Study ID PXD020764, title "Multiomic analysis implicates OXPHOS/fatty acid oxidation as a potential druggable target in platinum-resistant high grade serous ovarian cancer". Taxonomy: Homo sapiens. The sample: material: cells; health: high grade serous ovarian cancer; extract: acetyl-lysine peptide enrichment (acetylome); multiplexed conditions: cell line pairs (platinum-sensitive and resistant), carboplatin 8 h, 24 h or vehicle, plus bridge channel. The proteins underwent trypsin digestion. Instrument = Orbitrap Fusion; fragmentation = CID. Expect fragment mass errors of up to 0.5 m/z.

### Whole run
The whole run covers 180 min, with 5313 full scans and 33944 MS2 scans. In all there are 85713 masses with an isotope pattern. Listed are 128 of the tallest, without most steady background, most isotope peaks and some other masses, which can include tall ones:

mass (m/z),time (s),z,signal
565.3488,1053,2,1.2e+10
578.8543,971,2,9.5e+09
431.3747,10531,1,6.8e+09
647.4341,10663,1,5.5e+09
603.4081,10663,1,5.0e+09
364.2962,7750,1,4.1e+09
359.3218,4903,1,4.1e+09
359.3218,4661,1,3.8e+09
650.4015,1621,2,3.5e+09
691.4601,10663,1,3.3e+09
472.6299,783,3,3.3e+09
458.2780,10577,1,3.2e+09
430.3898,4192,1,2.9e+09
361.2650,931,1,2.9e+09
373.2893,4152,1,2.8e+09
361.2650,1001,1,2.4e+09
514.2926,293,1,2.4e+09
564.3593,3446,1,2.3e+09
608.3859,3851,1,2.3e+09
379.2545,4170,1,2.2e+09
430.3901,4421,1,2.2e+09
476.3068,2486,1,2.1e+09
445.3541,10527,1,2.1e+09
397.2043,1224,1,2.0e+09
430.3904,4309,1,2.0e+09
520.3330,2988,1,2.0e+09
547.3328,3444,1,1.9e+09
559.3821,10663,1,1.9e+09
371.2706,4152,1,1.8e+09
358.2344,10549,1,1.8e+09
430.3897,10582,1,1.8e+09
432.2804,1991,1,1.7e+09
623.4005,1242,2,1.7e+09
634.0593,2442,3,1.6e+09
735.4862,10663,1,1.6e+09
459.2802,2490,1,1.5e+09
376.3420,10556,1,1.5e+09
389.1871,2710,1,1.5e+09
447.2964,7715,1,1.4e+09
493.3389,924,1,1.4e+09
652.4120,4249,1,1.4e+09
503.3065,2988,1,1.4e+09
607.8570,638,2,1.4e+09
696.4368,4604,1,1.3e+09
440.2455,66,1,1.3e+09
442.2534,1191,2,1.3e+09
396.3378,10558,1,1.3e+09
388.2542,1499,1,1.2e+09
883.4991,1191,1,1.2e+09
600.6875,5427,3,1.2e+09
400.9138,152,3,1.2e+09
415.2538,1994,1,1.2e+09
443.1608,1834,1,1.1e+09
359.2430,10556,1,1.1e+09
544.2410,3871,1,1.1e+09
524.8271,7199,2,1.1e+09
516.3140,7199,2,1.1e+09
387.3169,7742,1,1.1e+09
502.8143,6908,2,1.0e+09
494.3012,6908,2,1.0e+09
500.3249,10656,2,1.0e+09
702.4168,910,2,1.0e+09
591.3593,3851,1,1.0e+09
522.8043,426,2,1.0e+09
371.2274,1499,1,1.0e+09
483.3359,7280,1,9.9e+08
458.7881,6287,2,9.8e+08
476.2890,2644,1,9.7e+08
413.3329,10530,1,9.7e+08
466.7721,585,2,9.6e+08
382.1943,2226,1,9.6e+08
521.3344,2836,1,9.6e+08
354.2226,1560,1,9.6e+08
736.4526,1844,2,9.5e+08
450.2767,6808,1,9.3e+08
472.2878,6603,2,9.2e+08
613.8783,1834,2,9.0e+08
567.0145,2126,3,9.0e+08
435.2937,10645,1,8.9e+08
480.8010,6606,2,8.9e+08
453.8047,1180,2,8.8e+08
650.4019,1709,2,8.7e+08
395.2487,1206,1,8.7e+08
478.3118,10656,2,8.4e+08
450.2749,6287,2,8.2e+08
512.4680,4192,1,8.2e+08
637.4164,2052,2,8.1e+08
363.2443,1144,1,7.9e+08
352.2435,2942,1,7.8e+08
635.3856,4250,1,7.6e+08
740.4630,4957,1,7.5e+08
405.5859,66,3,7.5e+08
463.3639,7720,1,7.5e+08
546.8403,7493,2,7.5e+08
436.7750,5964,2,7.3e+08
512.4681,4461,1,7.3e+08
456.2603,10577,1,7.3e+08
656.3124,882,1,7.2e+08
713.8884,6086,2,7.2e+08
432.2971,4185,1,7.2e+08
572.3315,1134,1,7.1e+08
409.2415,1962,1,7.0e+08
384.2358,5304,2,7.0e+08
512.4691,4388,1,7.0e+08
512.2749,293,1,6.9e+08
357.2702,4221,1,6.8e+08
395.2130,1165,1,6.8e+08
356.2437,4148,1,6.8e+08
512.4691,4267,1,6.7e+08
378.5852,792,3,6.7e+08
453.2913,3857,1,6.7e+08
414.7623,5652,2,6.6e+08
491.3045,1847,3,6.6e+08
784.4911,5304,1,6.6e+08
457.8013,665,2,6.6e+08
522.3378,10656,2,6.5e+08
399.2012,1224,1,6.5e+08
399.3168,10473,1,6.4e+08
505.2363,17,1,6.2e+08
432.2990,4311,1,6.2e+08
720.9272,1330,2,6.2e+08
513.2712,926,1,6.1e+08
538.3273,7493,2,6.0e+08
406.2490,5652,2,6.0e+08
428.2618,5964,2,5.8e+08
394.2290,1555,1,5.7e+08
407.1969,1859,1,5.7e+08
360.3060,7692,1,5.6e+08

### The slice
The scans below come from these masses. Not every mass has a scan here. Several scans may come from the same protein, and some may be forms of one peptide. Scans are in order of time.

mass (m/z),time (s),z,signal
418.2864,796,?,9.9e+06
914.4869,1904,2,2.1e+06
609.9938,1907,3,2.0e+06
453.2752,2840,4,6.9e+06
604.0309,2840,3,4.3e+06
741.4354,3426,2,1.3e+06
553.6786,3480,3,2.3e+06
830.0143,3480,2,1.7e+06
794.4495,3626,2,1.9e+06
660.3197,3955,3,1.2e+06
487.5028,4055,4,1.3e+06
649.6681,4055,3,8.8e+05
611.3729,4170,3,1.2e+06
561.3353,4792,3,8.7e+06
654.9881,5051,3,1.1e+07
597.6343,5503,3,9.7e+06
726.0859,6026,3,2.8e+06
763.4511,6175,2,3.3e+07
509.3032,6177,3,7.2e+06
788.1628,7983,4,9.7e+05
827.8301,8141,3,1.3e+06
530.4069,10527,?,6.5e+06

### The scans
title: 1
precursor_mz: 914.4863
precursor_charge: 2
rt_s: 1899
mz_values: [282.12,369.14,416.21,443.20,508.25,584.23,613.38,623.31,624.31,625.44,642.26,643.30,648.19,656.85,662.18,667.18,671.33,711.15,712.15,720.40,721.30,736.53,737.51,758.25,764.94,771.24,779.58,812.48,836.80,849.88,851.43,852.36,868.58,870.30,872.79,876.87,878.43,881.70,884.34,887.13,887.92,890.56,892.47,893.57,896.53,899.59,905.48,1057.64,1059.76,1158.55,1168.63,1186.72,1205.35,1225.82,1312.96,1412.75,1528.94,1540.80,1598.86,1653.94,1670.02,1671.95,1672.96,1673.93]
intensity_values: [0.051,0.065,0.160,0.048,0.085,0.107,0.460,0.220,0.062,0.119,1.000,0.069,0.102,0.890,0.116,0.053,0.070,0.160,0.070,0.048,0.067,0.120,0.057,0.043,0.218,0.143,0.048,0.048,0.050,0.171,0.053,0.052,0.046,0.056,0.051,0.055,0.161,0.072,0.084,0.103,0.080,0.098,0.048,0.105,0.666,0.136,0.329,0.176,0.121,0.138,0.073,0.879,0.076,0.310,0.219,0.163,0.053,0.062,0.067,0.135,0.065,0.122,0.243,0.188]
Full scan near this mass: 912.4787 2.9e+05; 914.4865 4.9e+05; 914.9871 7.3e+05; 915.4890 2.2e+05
What each peak is: 282.12 (b2-H2O) | 369.14 (b3-H2O) | 416.21 (y3) | 613.38 (y8++) | 625.44 (y5-NH3) | 642.26 (y5 or b9++) | 656.85 (y9++) | 764.94 (y11++) | 849.88 (y12++) | 905.48 (parent-H2O++) | 1057.64 (b7) | 1168.63 (b8-H2O) | 1186.72 (b8) | 1225.82 (y8) | 1312.96 (y9) | 1412.75 (b10) | 1528.94 (y11) | 1540.80 (b11) | 1653.94 (b12)
Assignment: [Acetyl]-SK[Acetyl]SESPK[TMT6plex]EPEQLR
Chance of being right: 0.99
Other possibilities: none in contention
From: Heterogeneous nuclear ribonucleoprotein A1 (HNRNPA1, P09651) (or a close relative)

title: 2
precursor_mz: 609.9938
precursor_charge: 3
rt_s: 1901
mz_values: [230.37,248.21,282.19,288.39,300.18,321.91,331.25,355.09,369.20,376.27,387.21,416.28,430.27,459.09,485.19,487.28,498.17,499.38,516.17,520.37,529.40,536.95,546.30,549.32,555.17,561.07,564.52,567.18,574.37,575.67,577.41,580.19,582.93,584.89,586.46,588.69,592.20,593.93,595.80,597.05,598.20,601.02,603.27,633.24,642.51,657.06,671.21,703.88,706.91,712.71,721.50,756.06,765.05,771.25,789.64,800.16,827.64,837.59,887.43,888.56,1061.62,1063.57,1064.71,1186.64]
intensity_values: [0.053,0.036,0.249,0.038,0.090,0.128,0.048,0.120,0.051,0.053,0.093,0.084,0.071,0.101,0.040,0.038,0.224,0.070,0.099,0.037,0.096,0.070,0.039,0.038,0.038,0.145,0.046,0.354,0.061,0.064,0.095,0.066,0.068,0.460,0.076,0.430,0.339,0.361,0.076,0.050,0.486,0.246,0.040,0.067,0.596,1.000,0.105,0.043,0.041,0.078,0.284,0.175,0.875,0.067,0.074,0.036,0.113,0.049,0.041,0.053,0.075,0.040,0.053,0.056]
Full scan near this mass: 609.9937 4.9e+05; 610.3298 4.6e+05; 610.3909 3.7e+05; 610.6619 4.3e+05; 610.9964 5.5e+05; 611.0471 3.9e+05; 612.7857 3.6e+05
The same neutral mass as scan 1, at another charge and at about the same time. Shared peaks include that scan's b8, y3, y9++ and y11++.
What each peak is: 282.19 (b2-H2O) | 288.39 (y2) | 300.18 (b2) | 321.91 (y5++) | 369.20 (b3-H2O) | 387.21 (b3) | 416.28 (y3) | 498.17 (b4-H2O) | 516.17 (b4) | 529.40 (b7++) | 567.18 (y12+++) | 584.89 (b8-H2O++) | 593.93 (b8++) | 603.27 (b5) | 642.51 (y5 or b9++) | 657.06 (y9++) | 706.91 (b10++) | 721.50 (y10++) | 756.06 (y11-H2O++) | 765.05 (y11++) | 827.64 (b12++) | 1186.64 (b8)
Assignment: [Acetyl]-SK[Acetyl]SESPK[TMT6plex]EPEQLR
Chance of being right: 0.99
Other possibilities: none in contention
From: Heterogeneous nuclear ribonucleoprotein A1 (HNRNPA1, P09651) (or a close relative)

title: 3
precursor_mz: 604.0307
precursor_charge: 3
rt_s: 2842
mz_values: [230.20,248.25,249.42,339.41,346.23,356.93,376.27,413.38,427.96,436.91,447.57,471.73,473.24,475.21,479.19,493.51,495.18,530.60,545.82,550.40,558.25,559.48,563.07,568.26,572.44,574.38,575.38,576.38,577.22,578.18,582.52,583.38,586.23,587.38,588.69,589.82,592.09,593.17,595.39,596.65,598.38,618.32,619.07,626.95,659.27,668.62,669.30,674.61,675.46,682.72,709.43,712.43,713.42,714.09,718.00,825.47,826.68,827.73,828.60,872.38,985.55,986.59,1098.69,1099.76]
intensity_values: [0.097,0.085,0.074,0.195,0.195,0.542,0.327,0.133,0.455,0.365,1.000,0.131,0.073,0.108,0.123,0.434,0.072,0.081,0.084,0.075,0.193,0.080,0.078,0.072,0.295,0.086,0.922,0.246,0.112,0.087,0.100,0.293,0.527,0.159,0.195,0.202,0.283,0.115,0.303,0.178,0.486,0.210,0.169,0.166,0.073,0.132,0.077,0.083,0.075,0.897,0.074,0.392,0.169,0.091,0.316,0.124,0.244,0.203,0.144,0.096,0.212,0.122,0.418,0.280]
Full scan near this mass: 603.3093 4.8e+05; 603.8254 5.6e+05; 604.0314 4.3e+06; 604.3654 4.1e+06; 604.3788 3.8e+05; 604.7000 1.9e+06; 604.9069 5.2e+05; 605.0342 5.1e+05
What each peak is: 248.25 (b2++) | 356.93 (y4++) | 376.27 (y1) | 413.38 (y5++) | 427.96 (b5-H2O++) | 436.91 (b5++) | 493.51 (b6++) | 495.18 (b2) | 575.38 (y3) | 576.38 (y3 M+1) | 598.38 (parent-H2O+++) | 618.32 (b8++) | 682.72 (b9++) | 709.43 (b4) | 712.43 (y4) | 713.42 (y4 M+1) | 718.00 (b10++) | 825.47 (y5) | 872.38 (b5) | 985.55 (b6) | 986.59 (b6 M+1) | 1098.69 (b7) | 1099.76 (b7 M+1)
Assignment: [TMT6plex]-HQITYLIHQAK[TMT6plex]
Chance of being right: 0.99
Other possibilities: none in contention
From: Proline-rich protein PRCC (PRCC, Q92733)

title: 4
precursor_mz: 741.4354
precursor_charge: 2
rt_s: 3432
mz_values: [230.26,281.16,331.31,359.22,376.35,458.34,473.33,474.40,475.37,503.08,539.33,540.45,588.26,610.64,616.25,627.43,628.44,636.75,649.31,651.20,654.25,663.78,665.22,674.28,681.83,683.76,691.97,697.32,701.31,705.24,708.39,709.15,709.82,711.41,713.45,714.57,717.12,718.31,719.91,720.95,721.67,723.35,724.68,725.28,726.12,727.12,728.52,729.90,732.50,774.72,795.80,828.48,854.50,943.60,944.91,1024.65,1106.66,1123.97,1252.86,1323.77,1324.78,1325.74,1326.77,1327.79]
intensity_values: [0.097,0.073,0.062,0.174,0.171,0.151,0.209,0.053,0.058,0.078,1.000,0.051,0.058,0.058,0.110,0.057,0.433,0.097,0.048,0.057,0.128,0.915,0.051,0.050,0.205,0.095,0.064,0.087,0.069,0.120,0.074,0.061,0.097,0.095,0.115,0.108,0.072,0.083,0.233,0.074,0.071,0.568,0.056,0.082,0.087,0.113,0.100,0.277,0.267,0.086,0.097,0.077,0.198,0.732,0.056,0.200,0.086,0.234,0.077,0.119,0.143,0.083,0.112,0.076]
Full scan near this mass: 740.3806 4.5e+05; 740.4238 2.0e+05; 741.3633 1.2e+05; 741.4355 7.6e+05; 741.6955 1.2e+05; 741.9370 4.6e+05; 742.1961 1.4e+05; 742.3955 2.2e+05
What each peak is: 331.31 (a1) | 359.22 (b1) | 376.35 (y1) | 458.34 (b2) | 539.33 (y2) | 540.45 (y2 M+1) | 628.44 (b3) | 732.50 (parent-H2O++) | 828.48 (b5) | 854.50 (y5) | 943.60 (b6) | 1024.65 (y6) | 1106.66 (b7)
Assignment: [TMT6plex]-EVK[Acetyl]LSDYK[TMT6plex]
Chance of being right: 0.99
Other possibilities: none in contention
From: Peroxiredoxin-2 (PRDX2, P32119)

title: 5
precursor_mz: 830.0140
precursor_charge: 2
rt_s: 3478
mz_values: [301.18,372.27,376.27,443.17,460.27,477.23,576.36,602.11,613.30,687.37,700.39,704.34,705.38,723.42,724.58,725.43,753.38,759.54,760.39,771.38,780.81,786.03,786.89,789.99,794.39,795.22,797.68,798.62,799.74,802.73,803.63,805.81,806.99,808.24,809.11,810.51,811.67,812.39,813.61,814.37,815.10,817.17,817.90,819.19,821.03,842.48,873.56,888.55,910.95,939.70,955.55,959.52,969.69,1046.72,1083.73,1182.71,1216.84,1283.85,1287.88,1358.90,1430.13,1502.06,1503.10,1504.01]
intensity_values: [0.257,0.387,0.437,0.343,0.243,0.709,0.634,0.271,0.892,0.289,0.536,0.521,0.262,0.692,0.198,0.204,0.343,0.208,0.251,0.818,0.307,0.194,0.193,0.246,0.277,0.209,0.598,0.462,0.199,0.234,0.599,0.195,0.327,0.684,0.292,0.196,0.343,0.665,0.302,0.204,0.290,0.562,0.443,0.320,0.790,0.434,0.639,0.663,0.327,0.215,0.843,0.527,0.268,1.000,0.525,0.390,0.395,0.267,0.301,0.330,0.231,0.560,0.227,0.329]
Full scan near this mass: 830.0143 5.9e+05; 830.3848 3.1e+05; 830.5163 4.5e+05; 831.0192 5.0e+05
What each peak is: 301.18 (b1) | 372.27 (b2) | 376.27 (y1) | 443.17 (b3) | 460.27 (y2-NH3) | 477.23 (y2) | 576.36 (y3) | 613.30 (b4) | 687.37 (y4-NH3) | 700.39 (b5) | 704.34 (y4) | 705.38 (y4 M+1) | 753.38 (b6-H2O) | 771.38 (b6) | 821.03 (parent-H2O++) | 842.48 (b7) | 888.55 (y6) | 955.55 (b8) | 959.52 (y7) | 1046.72 (y8) | 1083.73 (b9) | 1182.71 (b10) | 1216.84 (y9) | 1283.85 (b11) | 1287.88 (y10) | 1358.90 (y11)
Assignment: [TMT6plex]-AAAK[Acetyl]SAALQVTK[TMT6plex]
Chance of being right: 0.99
Other possibilities: none in contention
From: Proline-rich protein PRCC (PRCC, Q92733)

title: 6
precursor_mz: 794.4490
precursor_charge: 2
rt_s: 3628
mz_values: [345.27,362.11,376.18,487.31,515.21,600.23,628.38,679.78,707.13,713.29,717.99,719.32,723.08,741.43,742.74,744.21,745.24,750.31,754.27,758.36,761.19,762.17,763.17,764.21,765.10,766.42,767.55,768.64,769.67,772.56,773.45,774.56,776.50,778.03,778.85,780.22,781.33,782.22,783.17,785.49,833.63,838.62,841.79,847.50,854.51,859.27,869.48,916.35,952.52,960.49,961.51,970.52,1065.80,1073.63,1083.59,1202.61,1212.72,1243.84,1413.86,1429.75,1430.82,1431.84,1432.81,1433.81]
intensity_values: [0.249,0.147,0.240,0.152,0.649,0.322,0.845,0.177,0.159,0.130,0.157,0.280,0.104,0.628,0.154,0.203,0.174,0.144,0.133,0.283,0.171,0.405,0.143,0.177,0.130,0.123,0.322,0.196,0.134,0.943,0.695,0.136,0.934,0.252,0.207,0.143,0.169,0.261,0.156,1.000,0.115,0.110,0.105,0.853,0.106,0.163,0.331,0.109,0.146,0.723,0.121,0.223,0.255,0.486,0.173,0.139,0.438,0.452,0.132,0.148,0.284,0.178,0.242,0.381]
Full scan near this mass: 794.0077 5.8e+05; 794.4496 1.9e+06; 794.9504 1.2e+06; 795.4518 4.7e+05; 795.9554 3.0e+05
What each peak is: 345.27 (b1) | 376.18 (y3) | 487.31 (a2) | 515.21 (b2) | 628.38 (b3) | 719.32 (y6) | 741.43 (b4) | 785.49 (parent-H2O++) | 847.50 (y8) | 869.48 (b6) | 952.52 (b7-H2O) | 960.49 (y9) | 961.51 (y9 M+1) | 970.52 (b7) | 1073.63 (y10) | 1083.59 (b8) | 1212.72 (b9) | 1243.84 (y11) | 1413.86 (b11)
Assignment: [TMT6plex]-DK[Acetyl]ILGATIENSR
Chance of being right: 0.99
Other possibilities: none in contention
From: Keratin, type I cytoskeletal 19 (KRT19, P08727) (or a close relative)

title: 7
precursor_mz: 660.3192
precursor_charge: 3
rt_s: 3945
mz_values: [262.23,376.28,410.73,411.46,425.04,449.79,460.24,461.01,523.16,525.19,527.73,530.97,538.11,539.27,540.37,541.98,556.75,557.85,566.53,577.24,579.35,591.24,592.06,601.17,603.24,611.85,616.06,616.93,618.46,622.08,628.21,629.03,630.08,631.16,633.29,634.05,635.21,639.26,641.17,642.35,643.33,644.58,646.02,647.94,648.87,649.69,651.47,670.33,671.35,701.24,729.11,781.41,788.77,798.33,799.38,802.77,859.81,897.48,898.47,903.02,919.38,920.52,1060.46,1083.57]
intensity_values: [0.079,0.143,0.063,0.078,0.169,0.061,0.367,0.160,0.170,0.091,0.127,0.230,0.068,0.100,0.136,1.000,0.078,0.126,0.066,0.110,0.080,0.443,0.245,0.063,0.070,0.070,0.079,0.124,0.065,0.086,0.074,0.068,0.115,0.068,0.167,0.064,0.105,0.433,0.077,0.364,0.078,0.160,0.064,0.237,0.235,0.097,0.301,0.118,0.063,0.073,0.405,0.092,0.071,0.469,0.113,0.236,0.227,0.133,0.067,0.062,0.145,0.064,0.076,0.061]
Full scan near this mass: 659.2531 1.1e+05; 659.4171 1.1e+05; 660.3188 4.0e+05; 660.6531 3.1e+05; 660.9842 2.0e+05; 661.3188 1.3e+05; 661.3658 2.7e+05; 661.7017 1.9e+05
What each peak is: 376.28 (y3) | 425.04 (b5++) | 460.24 (b6++) | 523.16 (y4) | 530.97 (y8++) | 538.11 (b3) | 541.98 (b7++) | 566.53 (y9++) | 591.24 (b8++) | 670.33 (y5) | 671.35 (y5 M+1) | 701.24 (b4) | 729.11 (b10++) | 798.33 (y6) | 799.38 (y6 M+1) | 802.77 (b11++) | 859.81 (b12++) | 897.48 (y7) | 898.47 (y7 M+1) | 903.02 (b13++) | 919.38 (b6) | 920.52 (b6 M+1) | 1060.46 (y8)
Assignment: [TMT6plex]-HGNYFAYVQM[Oxidation]FNSR
Chance of being right: 0.99
Other possibilities: none in contention
From: Nucleolar protein 11 (NOL11, Q9H8H0)

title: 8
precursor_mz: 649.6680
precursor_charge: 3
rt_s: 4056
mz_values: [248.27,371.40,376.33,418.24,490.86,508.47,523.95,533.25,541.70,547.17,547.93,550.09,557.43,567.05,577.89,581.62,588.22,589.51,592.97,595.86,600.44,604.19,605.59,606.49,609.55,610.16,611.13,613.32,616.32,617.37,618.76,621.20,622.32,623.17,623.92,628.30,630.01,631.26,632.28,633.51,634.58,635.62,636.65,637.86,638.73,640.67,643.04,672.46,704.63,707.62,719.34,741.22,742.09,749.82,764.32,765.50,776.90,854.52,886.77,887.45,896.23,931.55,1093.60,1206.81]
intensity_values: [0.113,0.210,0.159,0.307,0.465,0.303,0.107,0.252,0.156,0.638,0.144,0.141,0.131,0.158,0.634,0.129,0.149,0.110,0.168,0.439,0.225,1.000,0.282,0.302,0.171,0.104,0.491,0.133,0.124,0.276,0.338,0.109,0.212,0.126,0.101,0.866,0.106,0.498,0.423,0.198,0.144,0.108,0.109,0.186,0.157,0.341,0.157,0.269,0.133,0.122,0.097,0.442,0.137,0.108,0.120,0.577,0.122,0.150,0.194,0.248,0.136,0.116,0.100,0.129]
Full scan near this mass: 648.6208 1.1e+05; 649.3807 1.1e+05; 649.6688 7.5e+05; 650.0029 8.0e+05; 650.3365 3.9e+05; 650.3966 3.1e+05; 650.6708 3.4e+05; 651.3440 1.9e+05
What each peak is: 371.40 (y6++) | 418.24 (y3) | 490.86 (b6++) | 533.25 (y4) | 547.17 (b7++) | 550.09 (y9++) | 604.19 (y5) | 672.46 (b9++) | 741.22 (y6) | 742.09 (y6 M+1) | 765.50 (b11++) | 854.52 (y7) | 886.77 (b13++) | 1093.60 (b7) | 1206.81 (b8)
Assignment: [TMT6plex]-RNAFMMLIHADQDR
Chance of being right: 0.99
Other possibilities: none in contention
From: Coatomer subunit beta (COPB1, P53618)

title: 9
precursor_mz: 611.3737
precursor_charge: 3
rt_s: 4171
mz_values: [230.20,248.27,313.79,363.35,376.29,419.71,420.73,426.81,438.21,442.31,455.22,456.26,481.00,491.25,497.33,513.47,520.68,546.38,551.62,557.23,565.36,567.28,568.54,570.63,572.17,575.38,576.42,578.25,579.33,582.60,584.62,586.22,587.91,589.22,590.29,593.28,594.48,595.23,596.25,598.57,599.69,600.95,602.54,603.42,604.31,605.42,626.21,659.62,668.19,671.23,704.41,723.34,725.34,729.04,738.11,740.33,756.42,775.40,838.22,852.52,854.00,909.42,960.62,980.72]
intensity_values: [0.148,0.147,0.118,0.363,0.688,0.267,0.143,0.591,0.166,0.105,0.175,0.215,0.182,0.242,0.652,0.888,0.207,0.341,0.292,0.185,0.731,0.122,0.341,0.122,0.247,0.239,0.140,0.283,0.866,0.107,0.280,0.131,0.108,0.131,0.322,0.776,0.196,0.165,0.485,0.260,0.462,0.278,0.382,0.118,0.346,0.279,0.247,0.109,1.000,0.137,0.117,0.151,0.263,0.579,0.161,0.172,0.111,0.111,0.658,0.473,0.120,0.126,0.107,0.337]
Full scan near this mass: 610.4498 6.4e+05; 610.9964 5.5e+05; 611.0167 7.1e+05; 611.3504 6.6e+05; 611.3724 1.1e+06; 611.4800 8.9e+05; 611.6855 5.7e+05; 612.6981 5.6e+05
What each peak is: 313.79 (y3++) | 363.35 (b4++) | 376.29 (y1) | 426.81 (y9+++ or y5++) | 438.21 (b2-H2O) | 455.22 (b6++) | 456.26 (b2) | 513.47 (y2) | 604.31 (b9++) | 725.34 (b4) | 729.04 (b11++) | 852.52 (y5) | 909.42 (b6) | 980.72 (b7)
Assignment: [TMT6plex]-EPVK[Acetyl]IAAPELHK[TMT6plex]
Chance of being right: 0.99
Other possibilities: none in contention
From: Proline-rich protein PRCC (PRCC, Q92733)

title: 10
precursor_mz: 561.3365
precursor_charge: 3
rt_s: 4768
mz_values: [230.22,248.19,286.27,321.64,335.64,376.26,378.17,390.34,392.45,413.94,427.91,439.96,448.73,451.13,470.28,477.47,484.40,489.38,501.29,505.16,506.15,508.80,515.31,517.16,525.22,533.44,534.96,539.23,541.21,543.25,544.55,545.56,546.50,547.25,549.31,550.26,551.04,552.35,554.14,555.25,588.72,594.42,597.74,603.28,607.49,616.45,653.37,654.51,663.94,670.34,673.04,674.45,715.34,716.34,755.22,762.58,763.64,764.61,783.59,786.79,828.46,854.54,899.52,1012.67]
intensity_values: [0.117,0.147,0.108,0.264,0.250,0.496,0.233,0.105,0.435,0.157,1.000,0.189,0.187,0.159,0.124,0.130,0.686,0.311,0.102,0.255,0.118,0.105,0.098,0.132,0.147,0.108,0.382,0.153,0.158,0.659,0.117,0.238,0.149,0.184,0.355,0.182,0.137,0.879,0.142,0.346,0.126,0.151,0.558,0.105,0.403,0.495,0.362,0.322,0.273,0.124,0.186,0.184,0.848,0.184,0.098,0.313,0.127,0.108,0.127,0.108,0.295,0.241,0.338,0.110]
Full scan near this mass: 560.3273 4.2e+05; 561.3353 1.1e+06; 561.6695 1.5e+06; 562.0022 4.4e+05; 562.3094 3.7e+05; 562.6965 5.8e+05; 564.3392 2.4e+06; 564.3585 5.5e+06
What each peak is: 286.27 (b3++) | 392.45 (b5++) | 427.91 (b6++) | 451.13 (y3) | 484.40 (b7++) | 543.25 (a3) | 552.35 (y4) | 555.25 (parent-H2O+++) | 607.49 (b9-H2O++) | 616.45 (b9++) | 653.37 (b4-NH3) | 663.94 (b10-H2O++) | 670.34 (b4) | 673.04 (b10++) | 715.34 (y5) | 716.34 (y5 M+1) | 783.59 (b5) | 828.46 (y6) | 854.54 (b6) | 899.52 (y7) | 1012.67 (y8)
Assignment: [TMT6plex]-RNAVLAIYTIYR
Chance of being right: 0.99
Other possibilities: none in contention
From: Coatomer subunit beta (COPB1, P53618)

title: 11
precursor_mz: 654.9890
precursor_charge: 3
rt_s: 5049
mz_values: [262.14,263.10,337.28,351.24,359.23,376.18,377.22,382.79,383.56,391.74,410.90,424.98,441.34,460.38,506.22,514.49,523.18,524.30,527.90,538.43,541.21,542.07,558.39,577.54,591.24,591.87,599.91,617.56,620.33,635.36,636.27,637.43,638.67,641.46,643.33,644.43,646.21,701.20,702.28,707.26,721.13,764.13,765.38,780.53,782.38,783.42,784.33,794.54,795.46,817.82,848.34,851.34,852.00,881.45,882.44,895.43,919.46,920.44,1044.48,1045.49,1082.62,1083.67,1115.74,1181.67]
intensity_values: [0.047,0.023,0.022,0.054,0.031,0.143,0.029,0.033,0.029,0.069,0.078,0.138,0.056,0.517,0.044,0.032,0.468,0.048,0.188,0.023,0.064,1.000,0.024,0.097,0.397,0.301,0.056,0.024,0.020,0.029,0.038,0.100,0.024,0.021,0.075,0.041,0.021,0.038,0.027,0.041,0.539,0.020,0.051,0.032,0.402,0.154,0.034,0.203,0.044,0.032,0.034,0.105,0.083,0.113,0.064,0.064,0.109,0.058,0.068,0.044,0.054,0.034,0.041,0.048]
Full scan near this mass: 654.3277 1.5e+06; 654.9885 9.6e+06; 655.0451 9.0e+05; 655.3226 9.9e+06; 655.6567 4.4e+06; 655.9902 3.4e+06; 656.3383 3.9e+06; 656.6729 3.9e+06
Against scan 7, the neutral mass is about 15.99 Da lighter. The peaks in common include scan 7's b3, b5++, b6, b6++, b7++, b8++, y3 and y4. Moved by the same mass, divided by the ion's charge: scan 7's b10++ to 721.13, b11++ to 794.54, b12++ to 851.34, y6 to 782.38, y7 to 881.45.
What each peak is: 262.14 (y2) | 376.18 (y3) | 377.22 (y3 M+1) | 424.98 (b5++) | 441.34 (y7++) | 460.38 (b6++) | 506.22 (y4-NH3) | 523.18 (y4) | 524.30 (y4 M+1) | 538.43 (b3) | 542.07 (b7++) | 558.39 (y9++) | 591.24 (b8++) | 636.27 (y5-H2O) | 721.13 (b10++) | 765.38 (y6-NH3) | 782.38 (y6) | 783.42 (y6 M+1) | 794.54 (b11++) | 848.34 (b5) | 851.34 (b12++) | 881.45 (y7) | 882.44 (y7 M+1) | 919.46 (b6) | 920.44 (b6 M+1) | 1044.48 (y8) | 1045.49 (y8 M+1) | 1082.62 (b7) | 1083.67 (b7 M+1) | 1181.67 (b8)
Assignment: [TMT6plex]-HGNYFAYVQMFNSR
Chance of being right: 0.99
Other possibilities: none in contention
From: Nucleolar protein 11 (NOL11, Q9H8H0)

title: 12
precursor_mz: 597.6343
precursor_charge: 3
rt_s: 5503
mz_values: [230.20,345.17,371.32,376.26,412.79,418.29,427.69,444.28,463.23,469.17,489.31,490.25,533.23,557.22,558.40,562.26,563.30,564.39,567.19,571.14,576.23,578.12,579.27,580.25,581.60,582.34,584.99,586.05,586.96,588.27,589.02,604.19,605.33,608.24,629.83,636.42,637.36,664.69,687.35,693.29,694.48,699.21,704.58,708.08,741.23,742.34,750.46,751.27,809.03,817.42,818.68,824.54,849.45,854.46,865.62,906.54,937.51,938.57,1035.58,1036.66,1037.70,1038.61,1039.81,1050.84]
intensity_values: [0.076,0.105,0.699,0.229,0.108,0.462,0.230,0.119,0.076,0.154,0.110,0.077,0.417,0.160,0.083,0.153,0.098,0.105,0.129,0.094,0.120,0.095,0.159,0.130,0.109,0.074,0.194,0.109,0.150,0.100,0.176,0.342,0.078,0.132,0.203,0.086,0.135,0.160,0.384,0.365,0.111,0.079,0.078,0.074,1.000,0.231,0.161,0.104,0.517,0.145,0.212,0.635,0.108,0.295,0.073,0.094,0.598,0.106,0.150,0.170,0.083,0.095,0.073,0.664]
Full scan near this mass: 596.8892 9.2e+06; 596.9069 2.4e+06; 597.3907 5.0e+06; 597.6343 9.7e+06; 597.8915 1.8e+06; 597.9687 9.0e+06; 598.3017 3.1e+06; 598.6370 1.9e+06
Against scan 8, this peptide measures about 156.10 Da lighter. Shared peaks include scan 8's y3, y4, y5, y6, y6++ and y7. Shifted by that mass, divided by the ion's charge: scan 8's b7 to 937.51 (b6 here), b7++ to 469.17 (b6++ here), b8 to 1050.84 (b7 here), b11++ to 687.35 (b10++ here), b13++ to 809.03 (b12++ here).
What each peak is: 371.32 (y6++) | 418.29 (y3) | 427.69 (y7++) | 469.17 (b6++) | 533.23 (y4) | 562.26 (b3) | 604.19 (y5) | 605.33 (y5 M+1) | 629.83 (b9++) | 687.35 (b10++) | 693.29 (b4) | 694.48 (b4 M+1) | 741.23 (y6) | 742.34 (y6 M+1) | 809.03 (b12++) | 824.54 (b5) | 854.46 (y7) | 937.51 (b6) | 938.57 (b6 M+1) | 1050.84 (b7)
Assignment: [TMT6plex]-NAFMMLIHADQDR
Chance of being right: 0.99
Other possibilities: none in contention
From: Coatomer subunit beta (COPB1, P53618)

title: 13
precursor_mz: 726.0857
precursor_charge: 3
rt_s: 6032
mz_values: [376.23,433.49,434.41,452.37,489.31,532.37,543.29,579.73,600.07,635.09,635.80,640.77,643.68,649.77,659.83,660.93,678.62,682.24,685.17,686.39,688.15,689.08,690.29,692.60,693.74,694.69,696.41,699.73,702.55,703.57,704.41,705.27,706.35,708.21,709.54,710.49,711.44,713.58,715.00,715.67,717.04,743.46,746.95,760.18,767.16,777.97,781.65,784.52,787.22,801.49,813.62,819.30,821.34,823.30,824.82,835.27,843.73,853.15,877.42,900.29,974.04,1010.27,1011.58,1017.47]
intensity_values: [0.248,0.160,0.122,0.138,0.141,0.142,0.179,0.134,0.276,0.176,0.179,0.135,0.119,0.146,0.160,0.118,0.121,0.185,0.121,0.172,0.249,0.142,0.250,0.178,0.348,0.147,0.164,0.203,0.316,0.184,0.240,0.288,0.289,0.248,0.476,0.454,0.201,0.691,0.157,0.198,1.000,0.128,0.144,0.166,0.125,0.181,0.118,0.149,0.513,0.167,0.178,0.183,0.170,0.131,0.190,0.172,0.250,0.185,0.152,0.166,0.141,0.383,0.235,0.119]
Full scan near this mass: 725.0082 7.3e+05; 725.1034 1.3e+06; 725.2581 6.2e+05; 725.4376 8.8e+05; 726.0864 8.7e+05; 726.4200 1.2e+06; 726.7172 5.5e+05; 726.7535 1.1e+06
What each peak is: 376.23 (y1) | 543.29 (a3) | 690.29 (y4) | 715.67 (b10++) | 746.95 (y11++) | 787.22 (b12++) | 813.62 (b5) | 853.15 (y13++)
Assignment: [TMT6plex]-IEVIEIMTDRGSGK[Acetyl]K[TMT6plex]
Chance of being right: 0.95
Other possibilities: none in contention
From: Heterogeneous nuclear ribonucleoprotein A1 (HNRNPA1, P09651) (or a close relative)

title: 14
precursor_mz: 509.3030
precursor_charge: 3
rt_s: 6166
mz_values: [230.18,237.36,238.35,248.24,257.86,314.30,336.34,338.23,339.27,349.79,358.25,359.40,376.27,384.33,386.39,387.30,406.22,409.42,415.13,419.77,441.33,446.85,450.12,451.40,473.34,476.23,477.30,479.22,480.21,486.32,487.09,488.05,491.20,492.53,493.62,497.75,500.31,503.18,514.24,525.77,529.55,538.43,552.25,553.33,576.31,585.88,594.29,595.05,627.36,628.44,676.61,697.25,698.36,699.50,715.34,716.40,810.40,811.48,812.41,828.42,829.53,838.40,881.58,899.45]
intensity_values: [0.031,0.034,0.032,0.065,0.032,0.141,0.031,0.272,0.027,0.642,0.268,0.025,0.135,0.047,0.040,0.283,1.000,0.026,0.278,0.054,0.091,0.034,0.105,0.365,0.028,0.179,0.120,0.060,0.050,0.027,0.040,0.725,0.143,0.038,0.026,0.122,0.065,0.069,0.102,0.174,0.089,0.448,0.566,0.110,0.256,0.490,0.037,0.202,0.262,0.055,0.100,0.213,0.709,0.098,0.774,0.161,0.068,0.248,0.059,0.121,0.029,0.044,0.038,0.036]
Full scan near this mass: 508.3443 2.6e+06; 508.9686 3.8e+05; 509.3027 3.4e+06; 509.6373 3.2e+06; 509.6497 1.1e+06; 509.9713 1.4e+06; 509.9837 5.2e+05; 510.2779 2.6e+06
Against scan 10, this peptide measures about 156.10 Da lighter. Shared peaks include that scan's y3, y4, y5, y6 and y7. Shifted by that mass, divided by the ion's charge: scan 10's b4 to 514.24 (b3 here), b5 to 627.36 (b4 here), b5++ to 314.30 (b4++ here), b6 to 698.36 (b5 here), b6++ to 349.79 (b5++ here).
What each peak is: 314.30 (b4++) | 338.23 (y2) | 349.79 (b5++) | 358.25 (y5++) | 387.30 (a2) | 406.22 (b6++) | 415.13 (b2 or y6++) | 441.33 (y7-H2O++) | 450.12 (y7++) | 451.40 (y3) | 486.32 (a3) | 488.05 (b7++) | 497.75 (y8-H2O++) | 514.24 (b3) | 538.43 (b8++) | 552.25 (y4) | 553.33 (y4 M+1) | 585.88 (b9-H2O++) | 595.05 (b9++) | 627.36 (b4) | 628.44 (b4 M+1) | 676.61 (b10++) | 698.36 (b5) | 699.50 (b5 M+1) | 715.34 (y5) | 716.40 (y5 M+1) | 810.40 (y6-H2O) | 811.48 (b6) | 812.41 (b6 M+1) | 828.42 (y6) | 829.53 (y6 M+1) | 899.45 (y7)
Assignment: [TMT6plex]-NAVLAIYTIYR
Chance of being right: 0.99
Other possibilities: none in contention
From: Coatomer subunit beta (COPB1, P53618)

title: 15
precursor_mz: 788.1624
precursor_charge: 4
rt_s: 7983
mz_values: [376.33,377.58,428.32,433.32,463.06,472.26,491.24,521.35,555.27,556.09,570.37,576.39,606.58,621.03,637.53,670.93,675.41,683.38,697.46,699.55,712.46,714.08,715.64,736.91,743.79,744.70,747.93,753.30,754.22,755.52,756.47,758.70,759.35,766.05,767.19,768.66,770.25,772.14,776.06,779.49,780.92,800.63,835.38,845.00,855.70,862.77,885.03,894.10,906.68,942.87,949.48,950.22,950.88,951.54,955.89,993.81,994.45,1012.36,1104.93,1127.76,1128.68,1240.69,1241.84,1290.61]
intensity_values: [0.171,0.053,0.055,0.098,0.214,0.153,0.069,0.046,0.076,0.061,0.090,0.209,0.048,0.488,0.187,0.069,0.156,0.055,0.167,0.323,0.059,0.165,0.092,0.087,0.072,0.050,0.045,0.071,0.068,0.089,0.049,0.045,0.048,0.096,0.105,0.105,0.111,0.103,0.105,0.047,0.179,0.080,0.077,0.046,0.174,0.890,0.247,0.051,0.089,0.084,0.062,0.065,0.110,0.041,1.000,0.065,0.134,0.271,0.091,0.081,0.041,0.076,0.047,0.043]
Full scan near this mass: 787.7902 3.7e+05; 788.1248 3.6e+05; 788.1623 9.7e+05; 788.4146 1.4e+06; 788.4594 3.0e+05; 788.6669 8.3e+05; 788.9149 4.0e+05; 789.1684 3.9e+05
What each peak is: 376.33 (y1) | 433.32 (y2) | 472.26 (b2) | 570.37 (y3) | 606.58 (y8++) | 621.03 (b10++) | 637.53 (y13+++) | 670.93 (y9++) | 675.41 (y14+++) | 683.38 (y4) | 697.46 (b4) | 699.55 (y10++) | 714.08 (b11++) | 736.91 (y16+++) | 766.05 (y17+++) | 772.14 (y11-H2O++) | 780.92 (y11++) | 862.77 (y12++) | 906.68 (b21+++) | 955.89 (y13++) | 1012.36 (y14++) | 1104.93 (y16++) | 1127.76 (b9) | 1128.68 (b9 M+1) | 1240.69 (b10) | 1241.84 (b10 M+1) | 1290.61 (b20++)
Assignment: [TMT6plex]-ELPQGTSGQLWYYGEHLFMLHGK[TMT6plex]
Chance of being right: 0.99
Other possibilities: none in contention
From: Nucleolar protein 11 (NOL11, Q9H8H0)

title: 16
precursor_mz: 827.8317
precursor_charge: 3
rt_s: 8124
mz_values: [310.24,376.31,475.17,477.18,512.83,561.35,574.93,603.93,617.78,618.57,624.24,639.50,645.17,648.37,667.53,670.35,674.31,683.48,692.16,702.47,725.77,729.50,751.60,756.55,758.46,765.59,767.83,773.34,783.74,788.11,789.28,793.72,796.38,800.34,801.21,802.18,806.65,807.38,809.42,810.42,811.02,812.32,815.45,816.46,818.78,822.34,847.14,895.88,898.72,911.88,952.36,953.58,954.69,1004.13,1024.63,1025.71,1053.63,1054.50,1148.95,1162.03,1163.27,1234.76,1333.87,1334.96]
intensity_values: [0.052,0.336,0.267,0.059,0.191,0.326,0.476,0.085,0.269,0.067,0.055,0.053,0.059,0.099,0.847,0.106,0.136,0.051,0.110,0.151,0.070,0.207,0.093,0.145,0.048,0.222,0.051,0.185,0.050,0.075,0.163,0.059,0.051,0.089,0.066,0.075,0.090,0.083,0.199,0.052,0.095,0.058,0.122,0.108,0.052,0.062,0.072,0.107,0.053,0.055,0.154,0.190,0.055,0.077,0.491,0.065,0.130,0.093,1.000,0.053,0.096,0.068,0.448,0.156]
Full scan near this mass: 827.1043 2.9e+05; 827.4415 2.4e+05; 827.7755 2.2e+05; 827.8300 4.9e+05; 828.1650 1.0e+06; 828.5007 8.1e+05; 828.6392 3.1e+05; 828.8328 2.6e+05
What each peak is: 376.31 (y1) | 512.83 (b8++) | 561.35 (b9++) | 574.93 (y8++) | 617.78 (b10++) | 667.53 (b11++) | 670.35 (b4) | 702.47 (y4) | 729.50 (y11++) | 847.14 (b14++) | 953.58 (b7) | 954.69 (b7 M+1) | 1004.13 (b17++) | 1024.63 (b8) | 1025.71 (b8 M+1) | 1053.63 (b18++) | 1148.95 (y8) | 1234.76 (b10) | 1333.87 (b11) | 1334.96 (b11 M+1)
Assignment: [TMT6plex]-LVLDPGEAPLVPVYSGK[Acetyl]VK[TMT6plex]
Chance of being right: 0.99
Other possibilities: none in contention
From: NFATC2-interacting protein (NFATC2IP, Q8NCF5)

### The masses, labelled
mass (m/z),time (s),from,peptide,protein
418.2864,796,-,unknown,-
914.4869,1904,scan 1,[Acetyl]-SK[Acetyl]SESPK[TMT6plex]EPEQLR,HNRNPA1 (or a close relative)
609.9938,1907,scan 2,[Acetyl]-SK[Acetyl]SESPK[TMT6plex]EPEQLR,HNRNPA1 (or a close relative)
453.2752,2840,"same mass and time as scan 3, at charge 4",[TMT6plex]-HQITYLIHQAK[TMT6plex],PRCC
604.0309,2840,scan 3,[TMT6plex]-HQITYLIHQAK[TMT6plex],PRCC
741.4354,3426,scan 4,[TMT6plex]-EVK[Acetyl]LSDYK[TMT6plex],PRDX2
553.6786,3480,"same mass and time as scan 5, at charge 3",[TMT6plex]-AAAK[Acetyl]SAALQVTK[TMT6plex],PRCC
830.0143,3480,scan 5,[TMT6plex]-AAAK[Acetyl]SAALQVTK[TMT6plex],PRCC
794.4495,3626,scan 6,[TMT6plex]-DK[Acetyl]ILGATIENSR,KRT19 (or a close relative)
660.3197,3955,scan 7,[TMT6plex]-HGNYFAYVQM[Oxidation]FNSR,NOL11
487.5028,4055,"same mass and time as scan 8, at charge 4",[TMT6plex]-RNAFMMLIHADQDR,COPB1
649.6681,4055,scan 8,[TMT6plex]-RNAFMMLIHADQDR,COPB1
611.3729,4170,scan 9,[TMT6plex]-EPVK[Acetyl]IAAPELHK[TMT6plex],PRCC
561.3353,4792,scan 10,[TMT6plex]-RNAVLAIYTIYR,COPB1
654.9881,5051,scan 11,[TMT6plex]-HGNYFAYVQMFNSR,NOL11
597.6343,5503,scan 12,[TMT6plex]-NAFMMLIHADQDR,COPB1
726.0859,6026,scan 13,[TMT6plex]-IEVIEIMTDRGSGK[Acetyl]K[TMT6plex],HNRNPA1 (or a close relative)
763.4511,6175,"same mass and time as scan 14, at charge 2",[TMT6plex]-NAVLAIYTIYR,COPB1
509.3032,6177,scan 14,[TMT6plex]-NAVLAIYTIYR,COPB1
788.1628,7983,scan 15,[TMT6plex]-ELPQGTSGQLWYYGEHLFMLHGK[TMT6plex],NOL11
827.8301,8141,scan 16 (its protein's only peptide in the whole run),[TMT6plex]-LVLDPGEAPLVPVYSGK[Acetyl]VK[TMT6plex],NFATC2IP (rests on one peptide)
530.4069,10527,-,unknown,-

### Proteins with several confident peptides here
- Scans 1, 2 and 13: 2 peptides of Heterogeneous nuclear ribonucleoprotein A1 (HNRNPA1, P09651). These scans cover residues 2-14 and 131-145 of its 372 residues. Each could also come from a close relative.
- Scans 3, 5 and 9: 3 peptides of Proline-rich protein PRCC (PRCC, Q92733). These scans cover residues 143-154, 247-258 and 455-465 of its 491 residues.
- Scans 7, 11 and 15: 2 peptides of Nucleolar protein 11 (NOL11, Q9H8H0). These scans cover residues 174-187 and 302-324 of its 719 residues.
- Scans 8, 10, 12 and 14: 4 peptides of Coatomer subunit beta (COPB1, P53618). These scans cover residues 153-164 and 191-204 of its 953 residues.